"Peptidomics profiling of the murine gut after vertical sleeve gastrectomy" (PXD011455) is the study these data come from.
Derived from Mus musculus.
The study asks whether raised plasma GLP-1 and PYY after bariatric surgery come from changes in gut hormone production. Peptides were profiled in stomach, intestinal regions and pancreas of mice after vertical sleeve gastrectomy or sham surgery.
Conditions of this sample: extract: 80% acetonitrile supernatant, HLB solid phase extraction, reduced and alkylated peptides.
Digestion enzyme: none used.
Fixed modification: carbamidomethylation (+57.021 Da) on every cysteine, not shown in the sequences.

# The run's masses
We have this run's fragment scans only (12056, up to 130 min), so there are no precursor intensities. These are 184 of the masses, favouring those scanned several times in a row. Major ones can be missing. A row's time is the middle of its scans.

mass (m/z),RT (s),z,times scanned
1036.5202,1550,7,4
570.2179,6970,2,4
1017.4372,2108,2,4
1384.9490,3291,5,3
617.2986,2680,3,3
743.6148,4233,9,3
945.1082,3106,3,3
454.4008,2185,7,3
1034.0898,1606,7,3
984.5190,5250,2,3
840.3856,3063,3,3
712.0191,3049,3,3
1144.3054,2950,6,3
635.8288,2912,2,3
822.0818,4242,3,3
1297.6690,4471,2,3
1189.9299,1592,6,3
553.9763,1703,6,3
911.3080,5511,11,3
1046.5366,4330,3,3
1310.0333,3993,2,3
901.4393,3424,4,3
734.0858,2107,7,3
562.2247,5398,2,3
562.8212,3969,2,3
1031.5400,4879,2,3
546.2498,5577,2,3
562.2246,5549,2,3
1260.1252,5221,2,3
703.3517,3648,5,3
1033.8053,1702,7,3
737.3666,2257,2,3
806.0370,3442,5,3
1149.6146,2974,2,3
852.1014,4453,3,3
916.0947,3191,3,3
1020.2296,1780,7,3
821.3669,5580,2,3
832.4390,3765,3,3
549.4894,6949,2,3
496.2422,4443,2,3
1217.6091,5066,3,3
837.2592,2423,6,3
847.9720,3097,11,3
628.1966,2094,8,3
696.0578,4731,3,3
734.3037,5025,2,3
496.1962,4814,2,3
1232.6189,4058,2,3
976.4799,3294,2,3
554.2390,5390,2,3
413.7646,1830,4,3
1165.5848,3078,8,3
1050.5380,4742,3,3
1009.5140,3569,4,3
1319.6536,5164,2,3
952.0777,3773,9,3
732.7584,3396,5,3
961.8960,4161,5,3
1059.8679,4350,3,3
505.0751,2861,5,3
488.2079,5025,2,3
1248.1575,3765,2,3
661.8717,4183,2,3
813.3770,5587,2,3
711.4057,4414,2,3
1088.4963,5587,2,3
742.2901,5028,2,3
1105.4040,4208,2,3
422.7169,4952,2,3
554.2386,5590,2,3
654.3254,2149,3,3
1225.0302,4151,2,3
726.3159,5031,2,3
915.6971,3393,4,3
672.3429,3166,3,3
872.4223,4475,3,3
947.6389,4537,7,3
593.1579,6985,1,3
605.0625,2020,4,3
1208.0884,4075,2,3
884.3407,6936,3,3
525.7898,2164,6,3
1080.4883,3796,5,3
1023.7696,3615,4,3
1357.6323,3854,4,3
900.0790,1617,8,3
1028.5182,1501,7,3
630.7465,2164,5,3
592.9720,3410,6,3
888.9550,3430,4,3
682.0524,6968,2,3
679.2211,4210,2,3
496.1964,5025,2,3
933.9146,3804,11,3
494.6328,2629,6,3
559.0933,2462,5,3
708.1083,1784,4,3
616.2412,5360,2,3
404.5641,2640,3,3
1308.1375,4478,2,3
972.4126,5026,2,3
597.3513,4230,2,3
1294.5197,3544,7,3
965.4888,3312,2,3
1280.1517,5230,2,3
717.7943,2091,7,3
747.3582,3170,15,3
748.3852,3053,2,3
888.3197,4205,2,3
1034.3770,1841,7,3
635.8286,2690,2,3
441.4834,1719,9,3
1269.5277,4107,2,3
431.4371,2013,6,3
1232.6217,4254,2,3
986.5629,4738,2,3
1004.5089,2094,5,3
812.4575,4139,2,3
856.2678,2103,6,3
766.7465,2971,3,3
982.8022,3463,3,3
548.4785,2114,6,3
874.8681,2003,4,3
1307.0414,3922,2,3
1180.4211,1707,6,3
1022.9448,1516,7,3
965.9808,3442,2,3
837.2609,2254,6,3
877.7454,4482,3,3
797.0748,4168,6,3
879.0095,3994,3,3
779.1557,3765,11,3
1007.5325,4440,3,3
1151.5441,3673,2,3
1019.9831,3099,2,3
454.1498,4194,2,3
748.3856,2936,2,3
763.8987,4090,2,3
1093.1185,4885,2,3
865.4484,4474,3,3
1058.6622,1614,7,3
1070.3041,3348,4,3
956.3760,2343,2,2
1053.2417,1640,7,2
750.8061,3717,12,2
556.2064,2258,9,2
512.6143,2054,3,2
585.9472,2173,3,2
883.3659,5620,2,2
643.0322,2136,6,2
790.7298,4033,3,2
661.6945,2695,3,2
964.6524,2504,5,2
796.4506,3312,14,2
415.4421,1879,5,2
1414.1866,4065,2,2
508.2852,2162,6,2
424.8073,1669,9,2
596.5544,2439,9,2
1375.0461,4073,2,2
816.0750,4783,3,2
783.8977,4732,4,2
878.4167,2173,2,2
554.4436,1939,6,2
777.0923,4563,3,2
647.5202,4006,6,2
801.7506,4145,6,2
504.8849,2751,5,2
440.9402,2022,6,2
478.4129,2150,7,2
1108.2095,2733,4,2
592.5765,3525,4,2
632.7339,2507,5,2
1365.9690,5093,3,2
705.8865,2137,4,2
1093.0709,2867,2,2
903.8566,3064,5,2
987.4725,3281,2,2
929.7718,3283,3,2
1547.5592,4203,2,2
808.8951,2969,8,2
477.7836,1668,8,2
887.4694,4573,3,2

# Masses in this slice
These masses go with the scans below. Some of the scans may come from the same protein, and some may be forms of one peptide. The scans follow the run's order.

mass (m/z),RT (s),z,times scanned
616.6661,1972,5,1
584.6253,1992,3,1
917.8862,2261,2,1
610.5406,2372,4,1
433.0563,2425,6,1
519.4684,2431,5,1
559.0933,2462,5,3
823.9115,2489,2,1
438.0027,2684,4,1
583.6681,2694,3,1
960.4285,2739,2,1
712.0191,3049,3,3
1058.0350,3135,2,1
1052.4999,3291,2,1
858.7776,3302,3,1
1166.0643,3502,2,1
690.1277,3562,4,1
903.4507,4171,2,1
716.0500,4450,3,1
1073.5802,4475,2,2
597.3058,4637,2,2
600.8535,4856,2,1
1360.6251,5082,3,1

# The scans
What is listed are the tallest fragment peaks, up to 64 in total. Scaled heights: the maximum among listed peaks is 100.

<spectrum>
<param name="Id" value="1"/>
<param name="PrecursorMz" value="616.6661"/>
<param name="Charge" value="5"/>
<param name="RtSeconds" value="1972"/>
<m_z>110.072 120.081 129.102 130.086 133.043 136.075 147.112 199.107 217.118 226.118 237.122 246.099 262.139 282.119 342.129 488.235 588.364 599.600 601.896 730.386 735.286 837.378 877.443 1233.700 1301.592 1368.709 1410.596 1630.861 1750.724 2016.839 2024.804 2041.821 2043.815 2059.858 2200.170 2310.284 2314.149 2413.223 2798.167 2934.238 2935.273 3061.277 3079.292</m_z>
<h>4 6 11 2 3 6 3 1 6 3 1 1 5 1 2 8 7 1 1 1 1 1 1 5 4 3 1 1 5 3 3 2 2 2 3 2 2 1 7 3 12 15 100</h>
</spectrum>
Candidates, best first: {"GSHFDRHYCGKCCLTYCFNKPEDK": "probable, 90%"}
From: Ubiquitin-ribosomal protein eS31 fusion protein (Rps27a, P62983)
Identified fragments: 3079.292 (p); 2935.273 (y22); 129.102 (y1-H2O); 488.235 (y4); 2798.167 (y21); 120.081 (immonium F); 136.075 (immonium Y); 262.139 (y2); 1301.592 (y10); 110.072 (immonium H); 133.043 (immonium C(cam)); 147.112 (y1); 2024.804 (b16-H2O); 130.086 (y1-NH3); 342.129 (internal PED); 837.378 (b7); 877.443 (y7); 282.119 (b3); 730.386 (y6)

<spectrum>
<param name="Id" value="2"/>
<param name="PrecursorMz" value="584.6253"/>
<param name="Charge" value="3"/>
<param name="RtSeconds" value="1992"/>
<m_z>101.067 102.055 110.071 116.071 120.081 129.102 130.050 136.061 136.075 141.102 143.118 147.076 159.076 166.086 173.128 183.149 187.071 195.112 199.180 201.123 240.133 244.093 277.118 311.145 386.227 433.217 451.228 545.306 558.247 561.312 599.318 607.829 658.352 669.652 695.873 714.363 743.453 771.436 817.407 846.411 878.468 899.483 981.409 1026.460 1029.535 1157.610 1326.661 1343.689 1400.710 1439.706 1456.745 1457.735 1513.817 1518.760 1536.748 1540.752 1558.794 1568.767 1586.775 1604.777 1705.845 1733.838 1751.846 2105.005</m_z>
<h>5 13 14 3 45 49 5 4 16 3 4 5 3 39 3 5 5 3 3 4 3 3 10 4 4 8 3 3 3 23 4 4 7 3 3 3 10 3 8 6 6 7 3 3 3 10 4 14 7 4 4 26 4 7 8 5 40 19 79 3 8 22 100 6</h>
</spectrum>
Candidates, best first: {"RFEKPLEEKGEGGEF": "confident, 99%"}
From: SERPINE1 mRNA-binding protein 1 (Serbp1, Q9CY58)
Identified fragments: 1751.846 (p); 1586.775 (b14); 120.081 (immonium F); 166.086 (y1); 1457.735 (b13); 561.312 (b4); 1568.767 (b14-H2O); 1343.689 (b11); 102.055 (immonium E); 277.118 (y2-H2O); 433.217 (b3); 1400.710 (b12); 187.071 (internal GE); 599.318 (b10-NH3++); 1439.706 (b13-H2O); 1326.661 (b11-NH3); 386.227 (b6++); 607.829 (b10++); 1029.535 (b8); 244.093 (internal GEG); 159.076 (internal GE-CO); 981.409 (y9)

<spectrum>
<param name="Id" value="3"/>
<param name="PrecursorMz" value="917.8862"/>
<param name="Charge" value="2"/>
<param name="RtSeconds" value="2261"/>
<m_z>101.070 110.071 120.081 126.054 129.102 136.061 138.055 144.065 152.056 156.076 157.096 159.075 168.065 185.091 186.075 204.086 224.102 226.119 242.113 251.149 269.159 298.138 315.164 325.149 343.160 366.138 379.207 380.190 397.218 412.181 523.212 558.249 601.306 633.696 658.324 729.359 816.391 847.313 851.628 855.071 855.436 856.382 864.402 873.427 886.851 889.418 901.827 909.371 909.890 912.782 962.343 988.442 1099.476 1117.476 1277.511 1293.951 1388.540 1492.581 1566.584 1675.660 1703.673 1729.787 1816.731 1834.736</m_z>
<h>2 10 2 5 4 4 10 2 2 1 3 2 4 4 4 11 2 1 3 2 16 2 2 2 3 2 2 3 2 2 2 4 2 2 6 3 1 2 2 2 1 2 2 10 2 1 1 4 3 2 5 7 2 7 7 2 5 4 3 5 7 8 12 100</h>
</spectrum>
Candidates, best first: {"PSGTSQCEDGSAGGFQHL": "confident, 99%"}
From: Cystathionine beta-synthase (Cbs, Q91WT9)
Identified fragments: 269.159 (y2); 110.071 (immonium H); 873.427 (y9); 1703.673 (b17); 1117.476 (y11); 988.442 (y10); 1277.511 (y12); 658.324 (y6); 1675.660 (a17); 962.343 (b9); 1388.540 (y13-NH3); 185.091 (b2); 1492.581 (y14); 909.371 (p-NH3++); 558.249 (b6); 380.190 (y3-NH3); 729.359 (y7); 343.160 (b4); 242.113 (b3); 157.096 (a2); 1566.584 (b16); 120.081 (immonium F); 101.070 (immonium Q); 601.306 (y5); 412.181 (b5-H2O); 397.218 (y3); 325.149 (b4-H2O); 251.149 (y2-H2O); 847.313 (b8); 224.102 (b3-H2O); 856.382 (y9-NH3); 1099.476 (y11-H2O); 315.164 (a4); 379.207 (y3-H2O); 816.391 (y8)

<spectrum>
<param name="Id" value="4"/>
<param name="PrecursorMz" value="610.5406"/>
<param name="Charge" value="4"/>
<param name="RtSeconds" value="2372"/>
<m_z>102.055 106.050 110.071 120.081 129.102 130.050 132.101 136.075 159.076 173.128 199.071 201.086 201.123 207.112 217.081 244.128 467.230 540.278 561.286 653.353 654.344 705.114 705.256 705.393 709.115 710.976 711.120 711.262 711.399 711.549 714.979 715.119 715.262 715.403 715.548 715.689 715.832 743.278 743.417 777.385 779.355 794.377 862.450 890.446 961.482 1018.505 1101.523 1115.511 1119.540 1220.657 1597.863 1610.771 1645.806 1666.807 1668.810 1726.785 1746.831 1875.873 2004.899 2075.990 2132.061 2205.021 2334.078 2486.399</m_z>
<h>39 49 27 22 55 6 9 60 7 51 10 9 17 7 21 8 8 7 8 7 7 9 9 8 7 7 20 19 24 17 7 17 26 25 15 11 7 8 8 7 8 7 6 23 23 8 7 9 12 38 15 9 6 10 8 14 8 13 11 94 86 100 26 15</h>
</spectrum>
Candidates, best first: {"SLEHKSAHAGTYEVRFFDEES": "probable, 90%"}
From: Translocon-associated protein subunit delta (Ssr4, Q62186)
Identified fragments: 2205.021 (b19); 2075.990 (b18); 136.075 (immonium Y); 173.128 (a2); 106.050 (y1); 102.055 (immonium E); 110.071 (immonium H); 2334.078 (b20); 890.446 (b8); 961.482 (b9); 120.081 (immonium F); 217.081 (y2-H2O); 201.123 (b2); 1119.540 (b11); 1666.807 (b15); 467.230 (b4); 1018.505 (b10); 159.076 (internal SA); 862.450 (a8)

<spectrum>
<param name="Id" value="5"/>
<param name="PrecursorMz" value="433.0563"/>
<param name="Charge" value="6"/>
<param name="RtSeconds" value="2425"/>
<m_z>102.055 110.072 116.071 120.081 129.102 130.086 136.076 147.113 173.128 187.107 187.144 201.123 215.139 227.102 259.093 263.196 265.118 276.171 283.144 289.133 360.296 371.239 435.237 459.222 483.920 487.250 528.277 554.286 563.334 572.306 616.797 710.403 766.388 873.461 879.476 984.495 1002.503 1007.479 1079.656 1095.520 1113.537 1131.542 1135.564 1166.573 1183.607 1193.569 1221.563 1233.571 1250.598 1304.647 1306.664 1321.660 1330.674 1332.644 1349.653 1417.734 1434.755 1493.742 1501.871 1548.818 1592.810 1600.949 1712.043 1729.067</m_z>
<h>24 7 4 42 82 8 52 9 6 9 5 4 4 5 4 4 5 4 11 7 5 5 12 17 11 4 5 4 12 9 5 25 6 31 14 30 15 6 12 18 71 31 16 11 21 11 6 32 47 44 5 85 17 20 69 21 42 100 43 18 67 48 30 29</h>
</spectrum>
Candidates, best first: {"KDYGKESQAKDVIEEYFKCKK": "confident, 99%"}
From: Small ribosomal subunit protein eS12 (Rps12, P63323)
Identified fragments: 129.102 (y1-H2O); 1113.537 (y8-H2O); 1349.653 (b12); 136.076 (immonium Y); 1250.598 (b11); 120.081 (immonium F); 1233.571 (b11-NH3); 1131.542 (y8); 873.461 (y6); 984.495 (y7-H2O); 710.403 (y5); 102.055 (immonium E); 1332.644 (b12-NH3); 1135.564 (b10); 1002.503 (y7); 563.334 (y4); 435.237 (y3); 1166.573 (y19-H2O++); 147.113 (y1); 130.086 (y1-NH3); 1007.479 (b9); 616.797 (b11-H2O++); 227.102 (b2-NH3)

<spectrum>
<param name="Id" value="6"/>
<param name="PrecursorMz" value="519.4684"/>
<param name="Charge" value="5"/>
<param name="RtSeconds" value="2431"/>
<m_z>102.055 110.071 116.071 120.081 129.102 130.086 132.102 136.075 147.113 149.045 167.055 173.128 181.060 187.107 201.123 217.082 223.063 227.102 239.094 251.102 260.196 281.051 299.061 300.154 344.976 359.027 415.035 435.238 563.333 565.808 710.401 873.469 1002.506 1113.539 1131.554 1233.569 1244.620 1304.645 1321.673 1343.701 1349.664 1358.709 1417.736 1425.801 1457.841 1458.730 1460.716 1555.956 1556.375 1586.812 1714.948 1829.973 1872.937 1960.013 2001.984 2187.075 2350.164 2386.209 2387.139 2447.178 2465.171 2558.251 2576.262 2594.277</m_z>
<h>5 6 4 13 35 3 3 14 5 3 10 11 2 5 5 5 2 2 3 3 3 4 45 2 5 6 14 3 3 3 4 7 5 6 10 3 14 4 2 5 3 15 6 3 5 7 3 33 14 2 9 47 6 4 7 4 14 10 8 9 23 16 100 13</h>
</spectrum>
Same neutral mass as scan 5, in a different charge state and at about the same time. The peaks in common include that scan's b12, y1, y3, y4, y5, y6, y7 and y8.
Candidates, best first: {"KDYGKESQAKDVIEEYFKCKK": "probable, 90%"}
From: Small ribosomal subunit protein eS12 (Rps12, P63323)
Identified fragments: 129.102 (y1-H2O); 2465.171 (y20); 136.075 (immonium Y); 1244.620 (y9); 2350.164 (y19); 120.081 (immonium F); 1131.554 (y8); 2447.178 (b20); 1458.730 (y11); 873.469 (y6); 2001.984 (y16); 1872.937 (y15); 1113.539 (y8-H2O); 102.055 (immonium E); 1002.506 (y7); 1343.701 (y10); 147.113 (y1); 2187.075 (y18); 710.401 (y5); 130.086 (y1-NH3); 435.238 (y3); 1233.569 (b11-NH3); 1349.664 (b12); 563.333 (y4); 1321.673 (a12); 227.102 (b2-NH3); 1586.812 (y12)

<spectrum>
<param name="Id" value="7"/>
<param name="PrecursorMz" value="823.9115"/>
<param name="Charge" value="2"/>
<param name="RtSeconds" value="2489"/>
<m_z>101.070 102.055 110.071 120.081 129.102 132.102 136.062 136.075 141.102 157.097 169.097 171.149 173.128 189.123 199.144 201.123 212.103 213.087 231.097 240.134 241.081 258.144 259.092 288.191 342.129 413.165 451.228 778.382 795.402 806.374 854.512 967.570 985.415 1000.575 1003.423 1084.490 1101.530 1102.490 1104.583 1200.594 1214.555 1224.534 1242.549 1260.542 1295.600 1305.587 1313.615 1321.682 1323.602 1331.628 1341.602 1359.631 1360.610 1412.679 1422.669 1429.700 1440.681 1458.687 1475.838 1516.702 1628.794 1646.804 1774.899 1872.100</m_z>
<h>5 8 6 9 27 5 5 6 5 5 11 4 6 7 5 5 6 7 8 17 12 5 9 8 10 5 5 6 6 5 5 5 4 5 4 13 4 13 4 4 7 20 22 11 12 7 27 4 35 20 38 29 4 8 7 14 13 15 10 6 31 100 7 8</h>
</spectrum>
Candidates, best first: {"EEEDKKEDVGTVVGI": "confident, 99%"}
From: Endoplasmic reticulum chaperone BiP (Hspa5, P20029)
Identified fragments: 1646.804 (p); 1341.602 (b12-H2O); 1359.631 (b12); 1242.549 (b11-H2O); 1331.628 (a12); 240.134 (internal VGT-H2O); 1458.687 (b13); 1084.490 (b9-H2O); 1102.490 (b9); 1440.681 (b13-H2O); 241.081 (b2-H2O); 1260.542 (b11); 259.092 (b2); 102.055 (a1); 288.191 (y3); 231.097 (a2); 189.123 (y2); 132.102 (y1); 258.144 (internal VGT); 1003.423 (b8); 985.415 (b8-H2O)

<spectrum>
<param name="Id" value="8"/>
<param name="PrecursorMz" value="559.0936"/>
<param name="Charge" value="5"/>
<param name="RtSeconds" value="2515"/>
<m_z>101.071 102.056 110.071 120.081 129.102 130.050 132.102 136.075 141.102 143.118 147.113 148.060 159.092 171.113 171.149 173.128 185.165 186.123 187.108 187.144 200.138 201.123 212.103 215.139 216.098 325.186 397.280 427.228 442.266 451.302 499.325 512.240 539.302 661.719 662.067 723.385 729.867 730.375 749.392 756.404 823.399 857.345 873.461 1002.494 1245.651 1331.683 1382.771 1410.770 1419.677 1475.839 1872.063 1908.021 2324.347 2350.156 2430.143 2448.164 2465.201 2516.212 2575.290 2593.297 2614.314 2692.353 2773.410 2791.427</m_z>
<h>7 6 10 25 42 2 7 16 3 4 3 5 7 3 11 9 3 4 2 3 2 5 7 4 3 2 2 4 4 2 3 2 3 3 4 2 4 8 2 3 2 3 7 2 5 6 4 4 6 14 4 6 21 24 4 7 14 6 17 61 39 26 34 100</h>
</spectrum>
Against scan 6, this peptide measures about 198.13 Da heavier. Recurring here: that scan's y1, y6, y7, y19 and y20.
Candidates, best first: {"VVKDYGKESQAKDVIEEYFKCKK": "probable, 90%"}
From: Small ribosomal subunit protein eS12 (Rps12, P63323)
Identified fragments: 2791.427 (p); 2593.297 (y21); 129.102 (y1-H2O); 2692.353 (y22); 120.081 (immonium F); 2350.156 (y19); 2575.290 (y21-H2O); 136.075 (immonium Y); 2465.201 (y20); 171.149 (a2); 2448.164 (y20-NH3); 873.461 (y6); 101.071 (immonium Q); 102.056 (immonium E); 442.266 (b4); 729.867 (y11++); 147.113 (y1); 1002.494 (y7)

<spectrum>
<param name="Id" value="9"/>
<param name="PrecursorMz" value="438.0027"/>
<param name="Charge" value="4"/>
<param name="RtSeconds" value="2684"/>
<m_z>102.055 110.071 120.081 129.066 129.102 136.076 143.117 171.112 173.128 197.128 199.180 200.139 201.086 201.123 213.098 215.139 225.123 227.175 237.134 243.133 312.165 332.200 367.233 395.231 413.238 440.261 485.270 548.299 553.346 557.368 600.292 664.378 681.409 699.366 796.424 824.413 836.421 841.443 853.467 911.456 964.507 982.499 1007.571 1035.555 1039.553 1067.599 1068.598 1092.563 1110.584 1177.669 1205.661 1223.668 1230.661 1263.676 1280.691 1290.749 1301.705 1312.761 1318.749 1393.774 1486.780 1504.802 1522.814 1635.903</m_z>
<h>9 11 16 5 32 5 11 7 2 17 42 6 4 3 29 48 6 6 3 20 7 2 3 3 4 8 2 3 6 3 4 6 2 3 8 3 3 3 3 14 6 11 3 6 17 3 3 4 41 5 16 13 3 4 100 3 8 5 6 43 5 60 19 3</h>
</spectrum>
Candidates, best first: {"LIEIGLAKDDQLKVHG": "confident, 99%"}
From: Eukaryotic translation initiation factor 1 (Eif1, P48024)
Identified fragments: 1280.691 (y12); 1504.802 (y14-H2O); 215.139 (internal IE-CO); 1393.774 (y13); 199.180 (a2); 1110.584 (y10); 213.098 (y2); 243.133 (internal IE); 1522.814 (y14); 1039.553 (y9); 1205.661 (y11-H2O); 911.456 (y8); 1223.668 (y11); 110.071 (immonium H); 143.117 (internal IG-CO); 102.055 (immonium E); 796.424 (y7); 440.261 (y4); 312.165 (y3); 171.112 (internal IG); 227.175 (b2); 225.123 (internal IE-H2O); 200.139 (internal AK); 664.378 (y6-NH3); 553.346 (y5); 1263.676 (y12-NH3); 413.238 (internal IEIG); 1092.563 (y10-H2O); 1635.903 (y15); 1068.598 (b10); 237.134 (internal VH); 485.270 (internal DQLK); 681.409 (y6)

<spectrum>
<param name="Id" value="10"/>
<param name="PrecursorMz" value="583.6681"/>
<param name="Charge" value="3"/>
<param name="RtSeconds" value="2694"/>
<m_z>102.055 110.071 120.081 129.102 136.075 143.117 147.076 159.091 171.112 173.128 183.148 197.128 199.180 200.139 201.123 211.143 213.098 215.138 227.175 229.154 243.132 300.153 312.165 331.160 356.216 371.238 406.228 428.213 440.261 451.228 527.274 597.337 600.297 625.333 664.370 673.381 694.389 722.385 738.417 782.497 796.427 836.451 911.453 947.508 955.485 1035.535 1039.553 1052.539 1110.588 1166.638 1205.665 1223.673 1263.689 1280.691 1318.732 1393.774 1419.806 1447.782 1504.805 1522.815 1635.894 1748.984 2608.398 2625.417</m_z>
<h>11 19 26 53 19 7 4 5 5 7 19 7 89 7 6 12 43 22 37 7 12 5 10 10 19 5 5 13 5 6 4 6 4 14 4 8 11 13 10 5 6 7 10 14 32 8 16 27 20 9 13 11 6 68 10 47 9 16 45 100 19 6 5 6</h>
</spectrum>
Same neutral mass as scan 9, in a different charge state and at about the same time. Recurring here: that scan's y8, y9, y10, y11, y12, y13, y14 and y15.
Candidates, best first: {"LIEIGLAKDDQLKVHG": "confident, 99%"}
From: Eukaryotic translation initiation factor 1 (Eif1, P48024)
Identified fragments: 1522.815 (y14); 199.180 (a2); 1280.691 (y12); 1393.774 (y13); 1504.805 (y14-H2O); 213.098 (y2); 227.175 (b2); 215.138 (internal IE-CO); 1110.588 (y10); 356.216 (b3); 1635.894 (y15); 110.071 (immonium H); 1039.553 (y9); 1205.665 (y11-H2O); 243.132 (internal IE); 102.055 (immonium E); 1223.673 (y11); 312.165 (y3); 911.453 (y8); 1419.806 (b13-H2O); 200.139 (internal AK); 143.117 (internal IG-CO); 796.427 (y7); 1748.984 (p); 440.261 (y4); 171.112 (internal IG); 300.153 (internal EIG); 664.370 (y6-NH3)

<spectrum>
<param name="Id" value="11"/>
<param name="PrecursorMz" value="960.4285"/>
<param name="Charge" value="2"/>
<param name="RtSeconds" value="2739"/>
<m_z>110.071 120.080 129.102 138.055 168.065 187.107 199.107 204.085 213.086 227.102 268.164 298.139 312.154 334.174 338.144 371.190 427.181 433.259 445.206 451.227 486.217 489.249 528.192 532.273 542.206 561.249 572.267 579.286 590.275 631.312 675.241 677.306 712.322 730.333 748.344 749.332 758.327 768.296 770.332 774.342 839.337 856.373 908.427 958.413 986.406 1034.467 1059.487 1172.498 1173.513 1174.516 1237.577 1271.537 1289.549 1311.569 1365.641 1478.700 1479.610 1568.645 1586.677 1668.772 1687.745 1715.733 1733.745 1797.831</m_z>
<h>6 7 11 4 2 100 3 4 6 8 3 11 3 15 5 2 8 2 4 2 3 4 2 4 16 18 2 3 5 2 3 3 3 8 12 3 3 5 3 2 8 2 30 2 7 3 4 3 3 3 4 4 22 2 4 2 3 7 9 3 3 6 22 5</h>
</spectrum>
Candidates, best first: {"TDKSSASAPDVDDPEAFPA": "confident, 99%"}
From: SERPINE1 mRNA-binding protein 1 (Serbp1, Q9CY58)
Identified fragments: 187.107 (y2); 1733.745 (b17); 1289.549 (b13); 542.206 (internal PDVDD); 334.174 (y3); 748.344 (b8); 298.139 (internal PEA); 1586.677 (b16); 227.102 (internal PE); 427.181 (internal PDVD); 730.333 (b8-H2O); 120.080 (immonium F); 213.086 (internal PD); 1715.733 (b17-H2O); 590.275 (b6); 1271.537 (b13-H2O); 445.206 (internal PEAF); 1059.487 (b11); 1174.516 (b12); 758.327 (b15++); 312.154 (internal PDV); 199.107 (internal PE-CO); 1172.498 (y11); 677.306 (b7); 631.312 (y6); 572.267 (b6-H2O)

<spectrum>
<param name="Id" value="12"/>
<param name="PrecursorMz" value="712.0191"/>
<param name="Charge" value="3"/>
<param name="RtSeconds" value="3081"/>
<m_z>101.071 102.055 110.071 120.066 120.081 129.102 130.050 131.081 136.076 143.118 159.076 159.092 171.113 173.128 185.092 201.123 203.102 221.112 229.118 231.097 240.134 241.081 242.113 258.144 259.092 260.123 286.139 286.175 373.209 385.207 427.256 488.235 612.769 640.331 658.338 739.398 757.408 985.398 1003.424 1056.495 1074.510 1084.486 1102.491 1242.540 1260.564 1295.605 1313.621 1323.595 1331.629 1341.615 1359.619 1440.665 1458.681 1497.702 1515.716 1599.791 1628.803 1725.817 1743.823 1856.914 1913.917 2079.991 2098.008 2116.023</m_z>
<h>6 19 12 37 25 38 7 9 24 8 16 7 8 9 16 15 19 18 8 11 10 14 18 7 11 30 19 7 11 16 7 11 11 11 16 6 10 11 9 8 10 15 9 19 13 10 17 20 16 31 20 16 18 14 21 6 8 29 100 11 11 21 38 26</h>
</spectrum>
Against scan 7, the neutral mass is about 487.23 Da heavier. Recurring here: that scan's b2, b8, b9, b11, b12 and b13.
Candidates, best first: {"EEEDKKEDVGTVVGIDLGTT": "confident, 99%"}
From: Endoplasmic reticulum chaperone BiP (Hspa5, P20029)
Identified fragments: 1743.823 (b16); 120.066 (y1); 1341.615 (b12-H2O); 260.123 (y3-H2O); 1725.817 (b16-H2O); 1515.716 (b14); 1359.619 (b12); 1242.540 (b11-H2O); 102.055 (a1); 286.139 (internal GID); 203.102 (y2-H2O); 221.112 (y2); 1458.681 (b13); 658.338 (y7-H2O); 159.076 (internal GT); 1331.629 (a12); 1440.665 (b13-H2O); 385.207 (internal VGID); 1084.486 (b9-H2O); 201.123 (internal TV); 241.081 (b2-H2O); 1497.702 (b14-H2O); 1260.564 (b11); 985.398 (b8-H2O); 231.097 (a2); 1913.917 (b18); 1856.914 (b17); 259.092 (b2); 488.235 (y5-H2O); 373.209 (y4-H2O); 757.408 (y8-H2O); 240.134 (internal KE-H2O); 173.128 (internal TV-CO); 1003.424 (b8); 131.081 (internal GT-CO); 1102.491 (b9); 229.118 (internal ID); 1628.803 (b15); 143.118 (internal GI-CO); 171.113 (internal GI); 258.144 (internal KE)

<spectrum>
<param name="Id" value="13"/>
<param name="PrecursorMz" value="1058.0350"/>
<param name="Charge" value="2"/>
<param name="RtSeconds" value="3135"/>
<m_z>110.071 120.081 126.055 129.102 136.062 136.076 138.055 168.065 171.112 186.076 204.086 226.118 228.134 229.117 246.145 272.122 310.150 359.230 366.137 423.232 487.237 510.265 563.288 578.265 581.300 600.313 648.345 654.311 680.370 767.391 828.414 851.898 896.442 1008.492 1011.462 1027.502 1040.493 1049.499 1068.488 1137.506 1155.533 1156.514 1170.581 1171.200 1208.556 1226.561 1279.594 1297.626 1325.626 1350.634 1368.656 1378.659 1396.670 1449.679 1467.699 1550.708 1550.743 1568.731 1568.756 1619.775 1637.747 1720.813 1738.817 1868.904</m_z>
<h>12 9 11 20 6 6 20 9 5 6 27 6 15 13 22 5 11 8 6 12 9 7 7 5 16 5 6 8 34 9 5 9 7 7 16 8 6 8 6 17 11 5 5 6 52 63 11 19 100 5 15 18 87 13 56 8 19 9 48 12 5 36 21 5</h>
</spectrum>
Candidates, best first: {"TAHLSAVSEDGSAVAATSTINL": "confident, 99%"}
From: Glutathione hydrolase 1 proenzyme (Ggt1, Q60928)
Identified fragments: 1325.626 (b14); 1396.670 (b15); 1226.561 (b13); 1467.699 (b16); 1208.556 (b13-H2O); 1568.756 (b17); 680.370 (b7); 246.145 (y2); 1738.817 (b19-H2O); 1550.743 (b17-H2O); 1297.626 (a14); 1378.659 (b15-H2O); 1137.506 (b12-H2O); 581.300 (b6); 1011.462 (b10); 228.134 (y2-H2O); 1449.679 (b16-H2O); 229.117 (y2-NH3); 423.232 (b4); 110.071 (immonium H); 310.150 (b3); 1155.533 (b12); 767.391 (b8); 1049.499 (p-NH3++); 654.311 (b14-H2O++); 359.230 (y3); 510.265 (b5); 896.442 (b9); 563.288 (b6-H2O); 1068.488 (b11); 1040.493 (a11); 648.345 (y6); 578.265 (b12++); 1637.747 (b18-H2O); 171.112 (internal AV)

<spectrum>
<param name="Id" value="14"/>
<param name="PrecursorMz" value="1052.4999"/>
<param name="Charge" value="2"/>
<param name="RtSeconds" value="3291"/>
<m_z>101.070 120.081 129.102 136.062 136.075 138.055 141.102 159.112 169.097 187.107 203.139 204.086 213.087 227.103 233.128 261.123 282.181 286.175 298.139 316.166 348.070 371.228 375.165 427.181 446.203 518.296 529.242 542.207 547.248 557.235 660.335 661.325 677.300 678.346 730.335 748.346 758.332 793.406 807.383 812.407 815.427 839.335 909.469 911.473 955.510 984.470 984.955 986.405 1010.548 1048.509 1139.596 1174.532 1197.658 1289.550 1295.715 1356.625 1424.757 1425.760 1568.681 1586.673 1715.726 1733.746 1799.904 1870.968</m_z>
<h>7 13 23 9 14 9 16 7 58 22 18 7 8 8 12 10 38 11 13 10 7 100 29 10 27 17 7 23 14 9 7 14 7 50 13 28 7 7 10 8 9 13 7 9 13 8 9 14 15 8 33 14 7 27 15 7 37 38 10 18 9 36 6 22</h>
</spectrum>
Relative to scan 11, the neutral mass is about 184.14 Da heavier. Recurring here: scan 11's b7, b8, b12, b13, b15++, b16 and b17. Moved by the same mass: that scan's y11 to 1356.625 (y13 here).
Candidates, best first: {"TDKSSASAPDVDDPEAFPALA": "probable, 90%"}
From: SERPINE1 mRNA-binding protein 1 (Serbp1, Q9CY58)
Identified fragments: 371.228 (y4); 282.181 (internal PAL); 1733.746 (b17); 748.346 (b8); 1289.550 (b13); 542.207 (internal PDVDD); 1586.673 (b16); 203.139 (y2); 518.296 (y5); 1174.532 (b12); 298.139 (internal PEA); 120.081 (immonium F); 730.335 (b8-H2O); 316.166 (internal AFP); 427.181 (internal PDVD); 1568.681 (b16-H2O); 1715.726 (b17-H2O); 815.427 (y8); 758.332 (b15++); 677.300 (b7); 1356.625 (y13)
Likely interfering peptide: SVVPSPKVSDTVVEPYNATL (2+), giving 187.107 (b2); 286.175 (b3); 678.346 (y6); 807.383 (y7); 1295.715 (b13); 1424.757 (b14)

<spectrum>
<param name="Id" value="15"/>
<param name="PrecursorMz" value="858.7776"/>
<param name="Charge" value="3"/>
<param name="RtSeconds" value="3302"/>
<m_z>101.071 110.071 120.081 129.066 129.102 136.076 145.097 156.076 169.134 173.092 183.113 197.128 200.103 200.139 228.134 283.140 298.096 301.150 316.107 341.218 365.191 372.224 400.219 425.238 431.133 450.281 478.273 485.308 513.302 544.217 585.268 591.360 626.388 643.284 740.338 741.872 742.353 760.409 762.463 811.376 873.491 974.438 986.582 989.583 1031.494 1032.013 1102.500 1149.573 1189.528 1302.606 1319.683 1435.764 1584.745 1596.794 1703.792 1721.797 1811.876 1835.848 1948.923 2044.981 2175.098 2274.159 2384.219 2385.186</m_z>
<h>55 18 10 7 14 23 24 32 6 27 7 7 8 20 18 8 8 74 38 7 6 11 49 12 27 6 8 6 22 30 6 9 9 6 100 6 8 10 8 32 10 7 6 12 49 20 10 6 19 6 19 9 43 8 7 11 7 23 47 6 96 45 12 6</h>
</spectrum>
Candidates, best first: {"TAQVIILNHPGQISAGYAPVLDCH": "confident, 99%"}
From: Elongation factor 1-alpha 1 (Eef1a1, P10126)
Identified fragments: 740.338 (y6); 2175.098 (y20); 301.150 (b3); 101.071 (immonium Q); 400.219 (b4); 1948.923 (y18); 2274.159 (y21); 1584.745 (y15); 316.107 (y2); 156.076 (y1); 811.376 (y7); 544.217 (y4); 173.092 (b2); 431.133 (y3); 145.097 (a2); 136.076 (immonium Y); 1835.848 (y17); 513.302 (b5); 200.139 (internal QV-CO); 1189.528 (y11); 110.071 (immonium H); 228.134 (internal QV); 2384.219 (y22-H2O); 425.238 (internal PVLD); 1721.797 (y16); 372.224 (a4); 1102.500 (y10); 626.388 (b6); 200.103 (internal AQ); 478.273 (internal ILNH); 298.096 (y2-H2O); 283.140 (b3-H2O); 129.066 (internal AG); 341.218 (internal QVI); 974.438 (y8); 1703.792 (y16-H2O); 197.128 (internal PV); 643.284 (y5); 365.191 (internal LNH); 585.268 (internal PVLDC); 485.308 (a5); 169.134 (internal PV-CO); 1302.606 (y12); 2044.981 (y19-NH3); 2385.186 (y22-NH3)

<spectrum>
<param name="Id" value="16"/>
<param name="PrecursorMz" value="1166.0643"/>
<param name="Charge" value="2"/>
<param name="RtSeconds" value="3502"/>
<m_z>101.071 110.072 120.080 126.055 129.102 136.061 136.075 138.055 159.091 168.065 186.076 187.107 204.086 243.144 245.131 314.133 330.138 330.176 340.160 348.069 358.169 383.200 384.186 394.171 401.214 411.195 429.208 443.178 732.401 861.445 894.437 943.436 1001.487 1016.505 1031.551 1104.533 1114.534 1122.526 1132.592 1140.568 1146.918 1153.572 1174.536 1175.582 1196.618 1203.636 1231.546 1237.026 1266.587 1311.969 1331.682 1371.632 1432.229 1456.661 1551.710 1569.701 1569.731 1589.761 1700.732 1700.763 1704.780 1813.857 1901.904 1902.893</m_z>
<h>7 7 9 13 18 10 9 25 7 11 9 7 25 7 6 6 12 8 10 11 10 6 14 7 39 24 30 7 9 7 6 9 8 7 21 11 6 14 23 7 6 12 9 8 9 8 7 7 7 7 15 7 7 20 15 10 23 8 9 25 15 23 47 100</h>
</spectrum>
Candidates, best first: {"ASGGGVPTDEEQATGLEREIMIA": "probable, 90%"}
From: Cytochrome c oxidase subunit 5B, mitochondrial (Cox5b, P19536)
Identified fragments: 1902.893 (y17); 401.214 (a6); 429.208 (b6); 411.195 (b6-H2O); 1132.592 (y10); 1031.551 (y9); 1331.682 (y12); 1704.780 (y15); 330.138 (b5); 358.169 (internal QATG); 732.401 (y6); 943.436 (y17-NH3++); 1589.761 (y14); 1203.636 (y11); 1001.487 (y18++); 861.445 (y7); 101.071 (immonium Q); 894.437 (y16-H2O++); 314.133 (internal PTD)

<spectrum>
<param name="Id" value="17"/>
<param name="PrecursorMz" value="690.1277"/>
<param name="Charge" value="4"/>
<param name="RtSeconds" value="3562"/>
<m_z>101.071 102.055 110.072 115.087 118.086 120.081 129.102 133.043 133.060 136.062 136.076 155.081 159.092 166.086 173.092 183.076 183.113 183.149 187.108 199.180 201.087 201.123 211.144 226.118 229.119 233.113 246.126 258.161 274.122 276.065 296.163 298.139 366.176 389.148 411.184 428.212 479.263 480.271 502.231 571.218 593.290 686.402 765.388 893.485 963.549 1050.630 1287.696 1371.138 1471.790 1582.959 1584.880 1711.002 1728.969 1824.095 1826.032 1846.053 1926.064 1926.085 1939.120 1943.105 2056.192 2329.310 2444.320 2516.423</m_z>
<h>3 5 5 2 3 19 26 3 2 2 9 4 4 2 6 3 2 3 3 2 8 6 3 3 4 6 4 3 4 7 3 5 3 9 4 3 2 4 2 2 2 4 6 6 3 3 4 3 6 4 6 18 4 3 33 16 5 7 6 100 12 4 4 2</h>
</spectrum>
Candidates, best first: {"EALDCILPPTRPTDKPLRLPLQDV": "probable, 90%"}
From: Elongation factor 1-alpha 1 (Eef1a1, P10126)
Identified fragments: 1943.105 (y17); 1846.053 (y16); 2056.192 (y18); 389.148 (internal LDC); 201.087 (b2); 1926.085 (y17-NH3); 276.065 (internal DC); 173.092 (a2); 201.123 (internal LD-CO); 233.113 (y2); 102.055 (a1); 274.122 (internal CI); 246.126 (internal CI-CO); 411.184 (b4-H2O); 229.119 (internal LD); 2329.310 (y20); 2444.320 (y21); 183.149 (internal LP-CO); 133.043 (immonium C(cam)); 296.163 (b3-H2O); 1050.630 (y9); 101.071 (immonium Q); 118.086 (y1); 183.076 (b2-H2O); 963.549 (y17-NH3++); 211.144 (internal LP); 502.231 (internal LDCI); 571.218 (b5-H2O)

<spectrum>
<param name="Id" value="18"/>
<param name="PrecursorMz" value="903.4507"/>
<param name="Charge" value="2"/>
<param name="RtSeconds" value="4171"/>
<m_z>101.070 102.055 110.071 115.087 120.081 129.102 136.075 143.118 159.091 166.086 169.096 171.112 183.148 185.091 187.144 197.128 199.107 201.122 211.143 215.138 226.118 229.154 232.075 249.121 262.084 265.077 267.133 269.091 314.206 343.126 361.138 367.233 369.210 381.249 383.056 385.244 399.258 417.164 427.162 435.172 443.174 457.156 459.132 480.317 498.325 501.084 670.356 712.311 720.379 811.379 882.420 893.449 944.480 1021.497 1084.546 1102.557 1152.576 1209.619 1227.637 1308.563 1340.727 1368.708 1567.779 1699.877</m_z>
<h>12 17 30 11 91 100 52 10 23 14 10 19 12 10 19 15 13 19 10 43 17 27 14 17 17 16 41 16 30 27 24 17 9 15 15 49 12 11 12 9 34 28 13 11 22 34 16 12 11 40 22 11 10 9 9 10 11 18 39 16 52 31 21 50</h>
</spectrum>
Candidates, best first: {"TLVALPTEDPTAVACTF": "confident, 99%"}
From: Coatomer subunit gamma-1 (Copg1, Q9QZE5)
Identified fragments: 120.081 (immonium F); 385.244 (b4); 215.138 (b2); 267.133 (y2); 443.174 (internal PTED); 314.206 (b3); 498.325 (b5); 187.144 (a2); 1209.619 (b12); 249.121 (y2-H2O); 367.233 (b4-H2O); 102.055 (immonium E); 1308.563 (y12); 381.249 (internal VALP); 197.128 (b2-H2O); 166.086 (y1); 427.162 (y3); 480.317 (b5-H2O); 369.210 (internal PTAV)

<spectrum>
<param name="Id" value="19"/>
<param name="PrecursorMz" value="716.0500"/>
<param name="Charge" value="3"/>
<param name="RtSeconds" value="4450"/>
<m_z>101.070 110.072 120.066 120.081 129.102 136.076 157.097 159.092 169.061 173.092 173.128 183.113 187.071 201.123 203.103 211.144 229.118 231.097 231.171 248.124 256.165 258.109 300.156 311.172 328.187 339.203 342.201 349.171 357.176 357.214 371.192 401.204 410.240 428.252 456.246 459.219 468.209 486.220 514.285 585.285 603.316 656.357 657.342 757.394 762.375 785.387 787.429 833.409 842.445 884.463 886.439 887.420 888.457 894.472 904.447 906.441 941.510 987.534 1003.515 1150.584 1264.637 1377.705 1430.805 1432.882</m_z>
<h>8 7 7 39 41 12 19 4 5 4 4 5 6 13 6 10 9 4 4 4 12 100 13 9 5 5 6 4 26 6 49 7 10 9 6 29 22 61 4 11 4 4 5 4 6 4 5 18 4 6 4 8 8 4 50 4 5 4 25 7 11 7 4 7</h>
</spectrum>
Candidates, best first: {"GVVTAIDLLNFVAAREQTQT": "probable, 90%"}
From: Cystathionine beta-synthase (Cbs, Q91WT9)
Identified fragments: 258.109 (internal EQ); 904.447 (y8); 129.102 (a2); 120.081 (immonium F); 459.219 (y4-H2O); 1003.515 (y9); 157.097 (b2); 833.409 (y7); 300.156 (internal AID); 201.123 (internal VT); 256.165 (b3); 1264.637 (y11); 410.240 (b5-H2O); 229.118 (internal ID); 428.252 (b5); 101.070 (immonium Q); 887.420 (y8-NH3); 120.066 (y1); 401.204 (internal TAID); 1150.584 (y10); 1377.705 (y12); 357.214 (b4); 456.246 (internal DLLN); 762.375 (y6); 342.201 (internal IDL); 183.113 (internal VT-H2O); 339.203 (b4-H2O); 941.510 (b18-NH3++); 173.092 (internal TA); 231.097 (y2-NH3); 886.439 (y8-H2O); 656.357 (b7); 349.171 (y3); 173.128 (internal VT-CO); 248.124 (y2)

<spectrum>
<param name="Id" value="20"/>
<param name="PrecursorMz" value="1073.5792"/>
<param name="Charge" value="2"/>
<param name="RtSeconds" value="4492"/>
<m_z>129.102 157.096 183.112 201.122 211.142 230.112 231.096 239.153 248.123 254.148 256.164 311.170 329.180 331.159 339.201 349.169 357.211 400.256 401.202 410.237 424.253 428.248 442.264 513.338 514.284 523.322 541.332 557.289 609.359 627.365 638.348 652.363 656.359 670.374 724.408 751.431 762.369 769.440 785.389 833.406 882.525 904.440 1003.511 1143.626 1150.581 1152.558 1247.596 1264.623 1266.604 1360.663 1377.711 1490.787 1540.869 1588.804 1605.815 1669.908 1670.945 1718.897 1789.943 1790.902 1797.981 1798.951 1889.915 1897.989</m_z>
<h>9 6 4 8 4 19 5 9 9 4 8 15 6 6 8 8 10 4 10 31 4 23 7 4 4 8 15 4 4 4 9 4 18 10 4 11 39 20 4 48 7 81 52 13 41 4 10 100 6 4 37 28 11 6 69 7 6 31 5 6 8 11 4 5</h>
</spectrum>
Same neutral mass as scan 19, at another charge. Shared peaks include scan 19's y3, y6, y7, y8, y9, y10, y11 and y12.
Candidates, best first: {"GVVTAIDLLNFVAAREQTQT": "confident, 99%"}
From: Cystathionine beta-synthase (Cbs, Q91WT9)
Identified fragments: 1264.623 (y11); 904.440 (y8); 1605.815 (y14); 1003.511 (y9); 833.406 (y7); 1150.581 (y10); 762.369 (y6); 1377.711 (y12); 1718.897 (y15); 410.237 (b5-H2O); 1490.787 (y13); 428.248 (b5); 769.440 (b8); 230.112 (y2-H2O); 656.359 (b7); 541.332 (b6); 1143.626 (b11); 1540.869 (b15); 751.431 (b8-H2O); 1247.596 (y11-NH3); 401.202 (internal TAID); 357.211 (b4); 129.102 (a2); 638.348 (b7-H2O); 248.123 (y2); 349.169 (y3); 256.164 (b3); 523.322 (b6-H2O); 1797.981 (b17); 201.122 (internal VT); 339.201 (b4-H2O); 882.525 (b9); 1669.908 (b16); 331.159 (y3-H2O); 157.096 (b2); 1789.943 (y16); 231.096 (y2-NH3); 183.112 (internal VT-H2O); 400.256 (a5); 513.338 (a6)

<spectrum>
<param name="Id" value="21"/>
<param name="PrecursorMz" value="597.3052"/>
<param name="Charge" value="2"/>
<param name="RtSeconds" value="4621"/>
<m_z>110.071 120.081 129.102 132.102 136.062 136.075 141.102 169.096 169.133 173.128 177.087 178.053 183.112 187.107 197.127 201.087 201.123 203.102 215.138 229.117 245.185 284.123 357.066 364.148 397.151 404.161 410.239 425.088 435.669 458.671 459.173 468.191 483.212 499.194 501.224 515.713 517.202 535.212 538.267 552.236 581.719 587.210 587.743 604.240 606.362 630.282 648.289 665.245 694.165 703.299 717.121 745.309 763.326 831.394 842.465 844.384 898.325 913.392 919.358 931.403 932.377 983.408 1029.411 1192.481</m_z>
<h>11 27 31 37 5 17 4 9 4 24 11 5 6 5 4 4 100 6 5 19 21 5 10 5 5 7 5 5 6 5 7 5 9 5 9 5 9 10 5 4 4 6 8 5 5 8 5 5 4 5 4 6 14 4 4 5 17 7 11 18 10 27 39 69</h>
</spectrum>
Candidates, best first: {"DLGGGTFDVSLL": "likely, 70%", "DLGGGTFDVSIL": "unlikely, 30%"}
These differ only by I and L, which have the same mass.
From: Endoplasmic reticulum chaperone BiP (Hspa5, P20029) (or a close relative)
Identified fragments (best match): 201.123 (a2); 132.102 (y1); 120.081 (immonium F); 245.185 (y2); 229.117 (b2); 931.403 (b10-H2O); 763.326 (b8); 483.212 (b6-H2O); 501.224 (b6); 630.282 (b7-H2O); 745.309 (b8-H2O); 844.384 (b9-H2O); 364.148 (internal TFD); 648.289 (b7)

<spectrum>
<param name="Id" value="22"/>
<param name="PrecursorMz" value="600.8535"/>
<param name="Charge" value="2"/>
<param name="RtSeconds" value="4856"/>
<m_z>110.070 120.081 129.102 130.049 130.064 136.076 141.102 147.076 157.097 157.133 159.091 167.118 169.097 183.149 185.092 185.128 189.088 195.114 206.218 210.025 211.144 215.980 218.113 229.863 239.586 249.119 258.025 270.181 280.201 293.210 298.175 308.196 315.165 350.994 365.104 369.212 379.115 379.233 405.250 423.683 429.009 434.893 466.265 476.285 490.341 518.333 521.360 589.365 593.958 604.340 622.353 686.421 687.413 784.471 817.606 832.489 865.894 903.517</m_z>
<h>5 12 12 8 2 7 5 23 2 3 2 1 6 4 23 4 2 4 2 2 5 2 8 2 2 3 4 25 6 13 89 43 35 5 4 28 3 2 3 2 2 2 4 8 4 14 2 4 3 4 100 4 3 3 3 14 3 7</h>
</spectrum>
Candidates, best first: {"[Acetyl]-AALAPLPPLPAQ": "confident, 99%"}
From: Vacuolar protein sorting-associated protein VTA1 homolog (Vta1, Q9CR26)
Identified fragments: 622.353 (y6); 298.175 (b3); 308.196 (internal PLP); 315.165 (y3); 369.212 (b4); 270.181 (a3); 147.076 (y1); 185.092 (b2); 832.489 (y8); 518.333 (internal PLPPL); 476.285 (internal PPLPA); 130.049 (y1-NH3); 218.113 (y2); 169.097 (internal AP); 141.102 (internal AP-CO); 211.144 (internal PL); 185.128 (internal AL); 466.265 (b5); 183.149 (internal PL-CO); 195.114 (internal PP); 405.250 (internal PLPP); 157.133 (internal AL-CO); 379.233 (internal APLP); 157.097 (a2); 167.118 (internal PP-CO)

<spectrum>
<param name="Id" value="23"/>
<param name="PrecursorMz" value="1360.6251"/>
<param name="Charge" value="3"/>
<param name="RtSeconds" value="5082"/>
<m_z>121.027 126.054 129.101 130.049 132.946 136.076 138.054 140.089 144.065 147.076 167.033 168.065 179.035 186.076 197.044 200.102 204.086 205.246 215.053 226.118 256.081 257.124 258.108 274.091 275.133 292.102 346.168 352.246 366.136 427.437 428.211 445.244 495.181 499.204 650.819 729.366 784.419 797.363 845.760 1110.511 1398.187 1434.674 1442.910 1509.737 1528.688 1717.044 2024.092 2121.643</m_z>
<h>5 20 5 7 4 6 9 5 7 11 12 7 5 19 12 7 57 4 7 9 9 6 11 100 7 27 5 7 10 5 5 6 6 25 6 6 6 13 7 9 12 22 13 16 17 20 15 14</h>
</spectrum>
Candidates, best first: unknown

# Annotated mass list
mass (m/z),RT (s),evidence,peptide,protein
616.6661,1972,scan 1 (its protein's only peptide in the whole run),GSHFDRHYCGKCCLTYCFNKPEDK,Rps27a (rests on one peptide)
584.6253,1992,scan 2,RFEKPLEEKGEGGEF,Serbp1
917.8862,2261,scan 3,PSGTSQCEDGSAGGFQHL,Cbs
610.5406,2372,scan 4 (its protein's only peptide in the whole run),SLEHKSAHAGTYEVRFFDEES,Ssr4 (rests on one peptide)
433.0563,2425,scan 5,KDYGKESQAKDVIEEYFKCKK,Rps12
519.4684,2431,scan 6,KDYGKESQAKDVIEEYFKCKK,Rps12
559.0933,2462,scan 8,VVKDYGKESQAKDVIEEYFKCKK,Rps12
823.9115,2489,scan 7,EEEDKKEDVGTVVGI,Hspa5
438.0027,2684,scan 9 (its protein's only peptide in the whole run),LIEIGLAKDDQLKVHG,Eif1 (rests on one peptide)
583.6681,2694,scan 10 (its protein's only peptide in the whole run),LIEIGLAKDDQLKVHG,Eif1 (rests on one peptide)
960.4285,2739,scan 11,TDKSSASAPDVDDPEAFPA,Serbp1
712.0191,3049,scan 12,EEEDKKEDVGTVVGIDLGTT,Hspa5
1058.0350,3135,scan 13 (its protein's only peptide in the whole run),TAHLSAVSEDGSAVAATSTINL,Ggt1 (rests on one peptide)
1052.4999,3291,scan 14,TDKSSASAPDVDDPEAFPALA,Serbp1
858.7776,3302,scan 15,TAQVIILNHPGQISAGYAPVLDCH,Eef1a1
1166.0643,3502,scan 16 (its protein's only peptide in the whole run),ASGGGVPTDEEQATGLEREIMIA,Cox5b (rests on one peptide)
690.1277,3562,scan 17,EALDCILPPTRPTDKPLRLPLQDV,Eef1a1
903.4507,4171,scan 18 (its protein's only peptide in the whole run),TLVALPTEDPTAVACTF,Copg1 (rests on one peptide)
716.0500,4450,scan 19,GVVTAIDLLNFVAAREQTQT,Cbs
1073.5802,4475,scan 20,GVVTAIDLLNFVAAREQTQT,Cbs
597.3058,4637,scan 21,DLGGGTFDVSLL (I or L uncertain),Hspa5 (or a close relative)
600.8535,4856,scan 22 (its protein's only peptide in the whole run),[Acetyl]-AALAPLPPLPAQ,Vta1 (rests on one peptide)
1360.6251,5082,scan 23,unassigned,-

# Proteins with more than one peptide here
- Scans 2, 11 and 14: 3 peptides of SERPINE1 mRNA-binding protein 1 (Serbp1, Q9CY58). These scans cover residues 137-151 and 387-407 of its 407 residues.
- Scans 3, 19 and 20: 2 peptides of Cystathionine beta-synthase (Cbs, Q91WT9). These scans cover residues 2-19 and 542-561 of its 561 residues.
- Scans 5, 6 and 8: 2 peptides of Small ribosomal subunit protein eS12 (Rps12, P63323). These scans cover residues 110-132 of its 132 residues.
- Scans 7, 12 and 21: 3 peptides of Endoplasmic reticulum chaperone BiP (Hspa5, P20029). These scans cover residues 20-39 and 225-236 of its 655 residues. 1 of the peptides could also come from a close relative.
- Scans 15 and 17: 2 peptides of Elongation factor 1-alpha 1 (Eef1a1, P10126). These scans cover residues 230-253 and 341-364 of its 462 residues.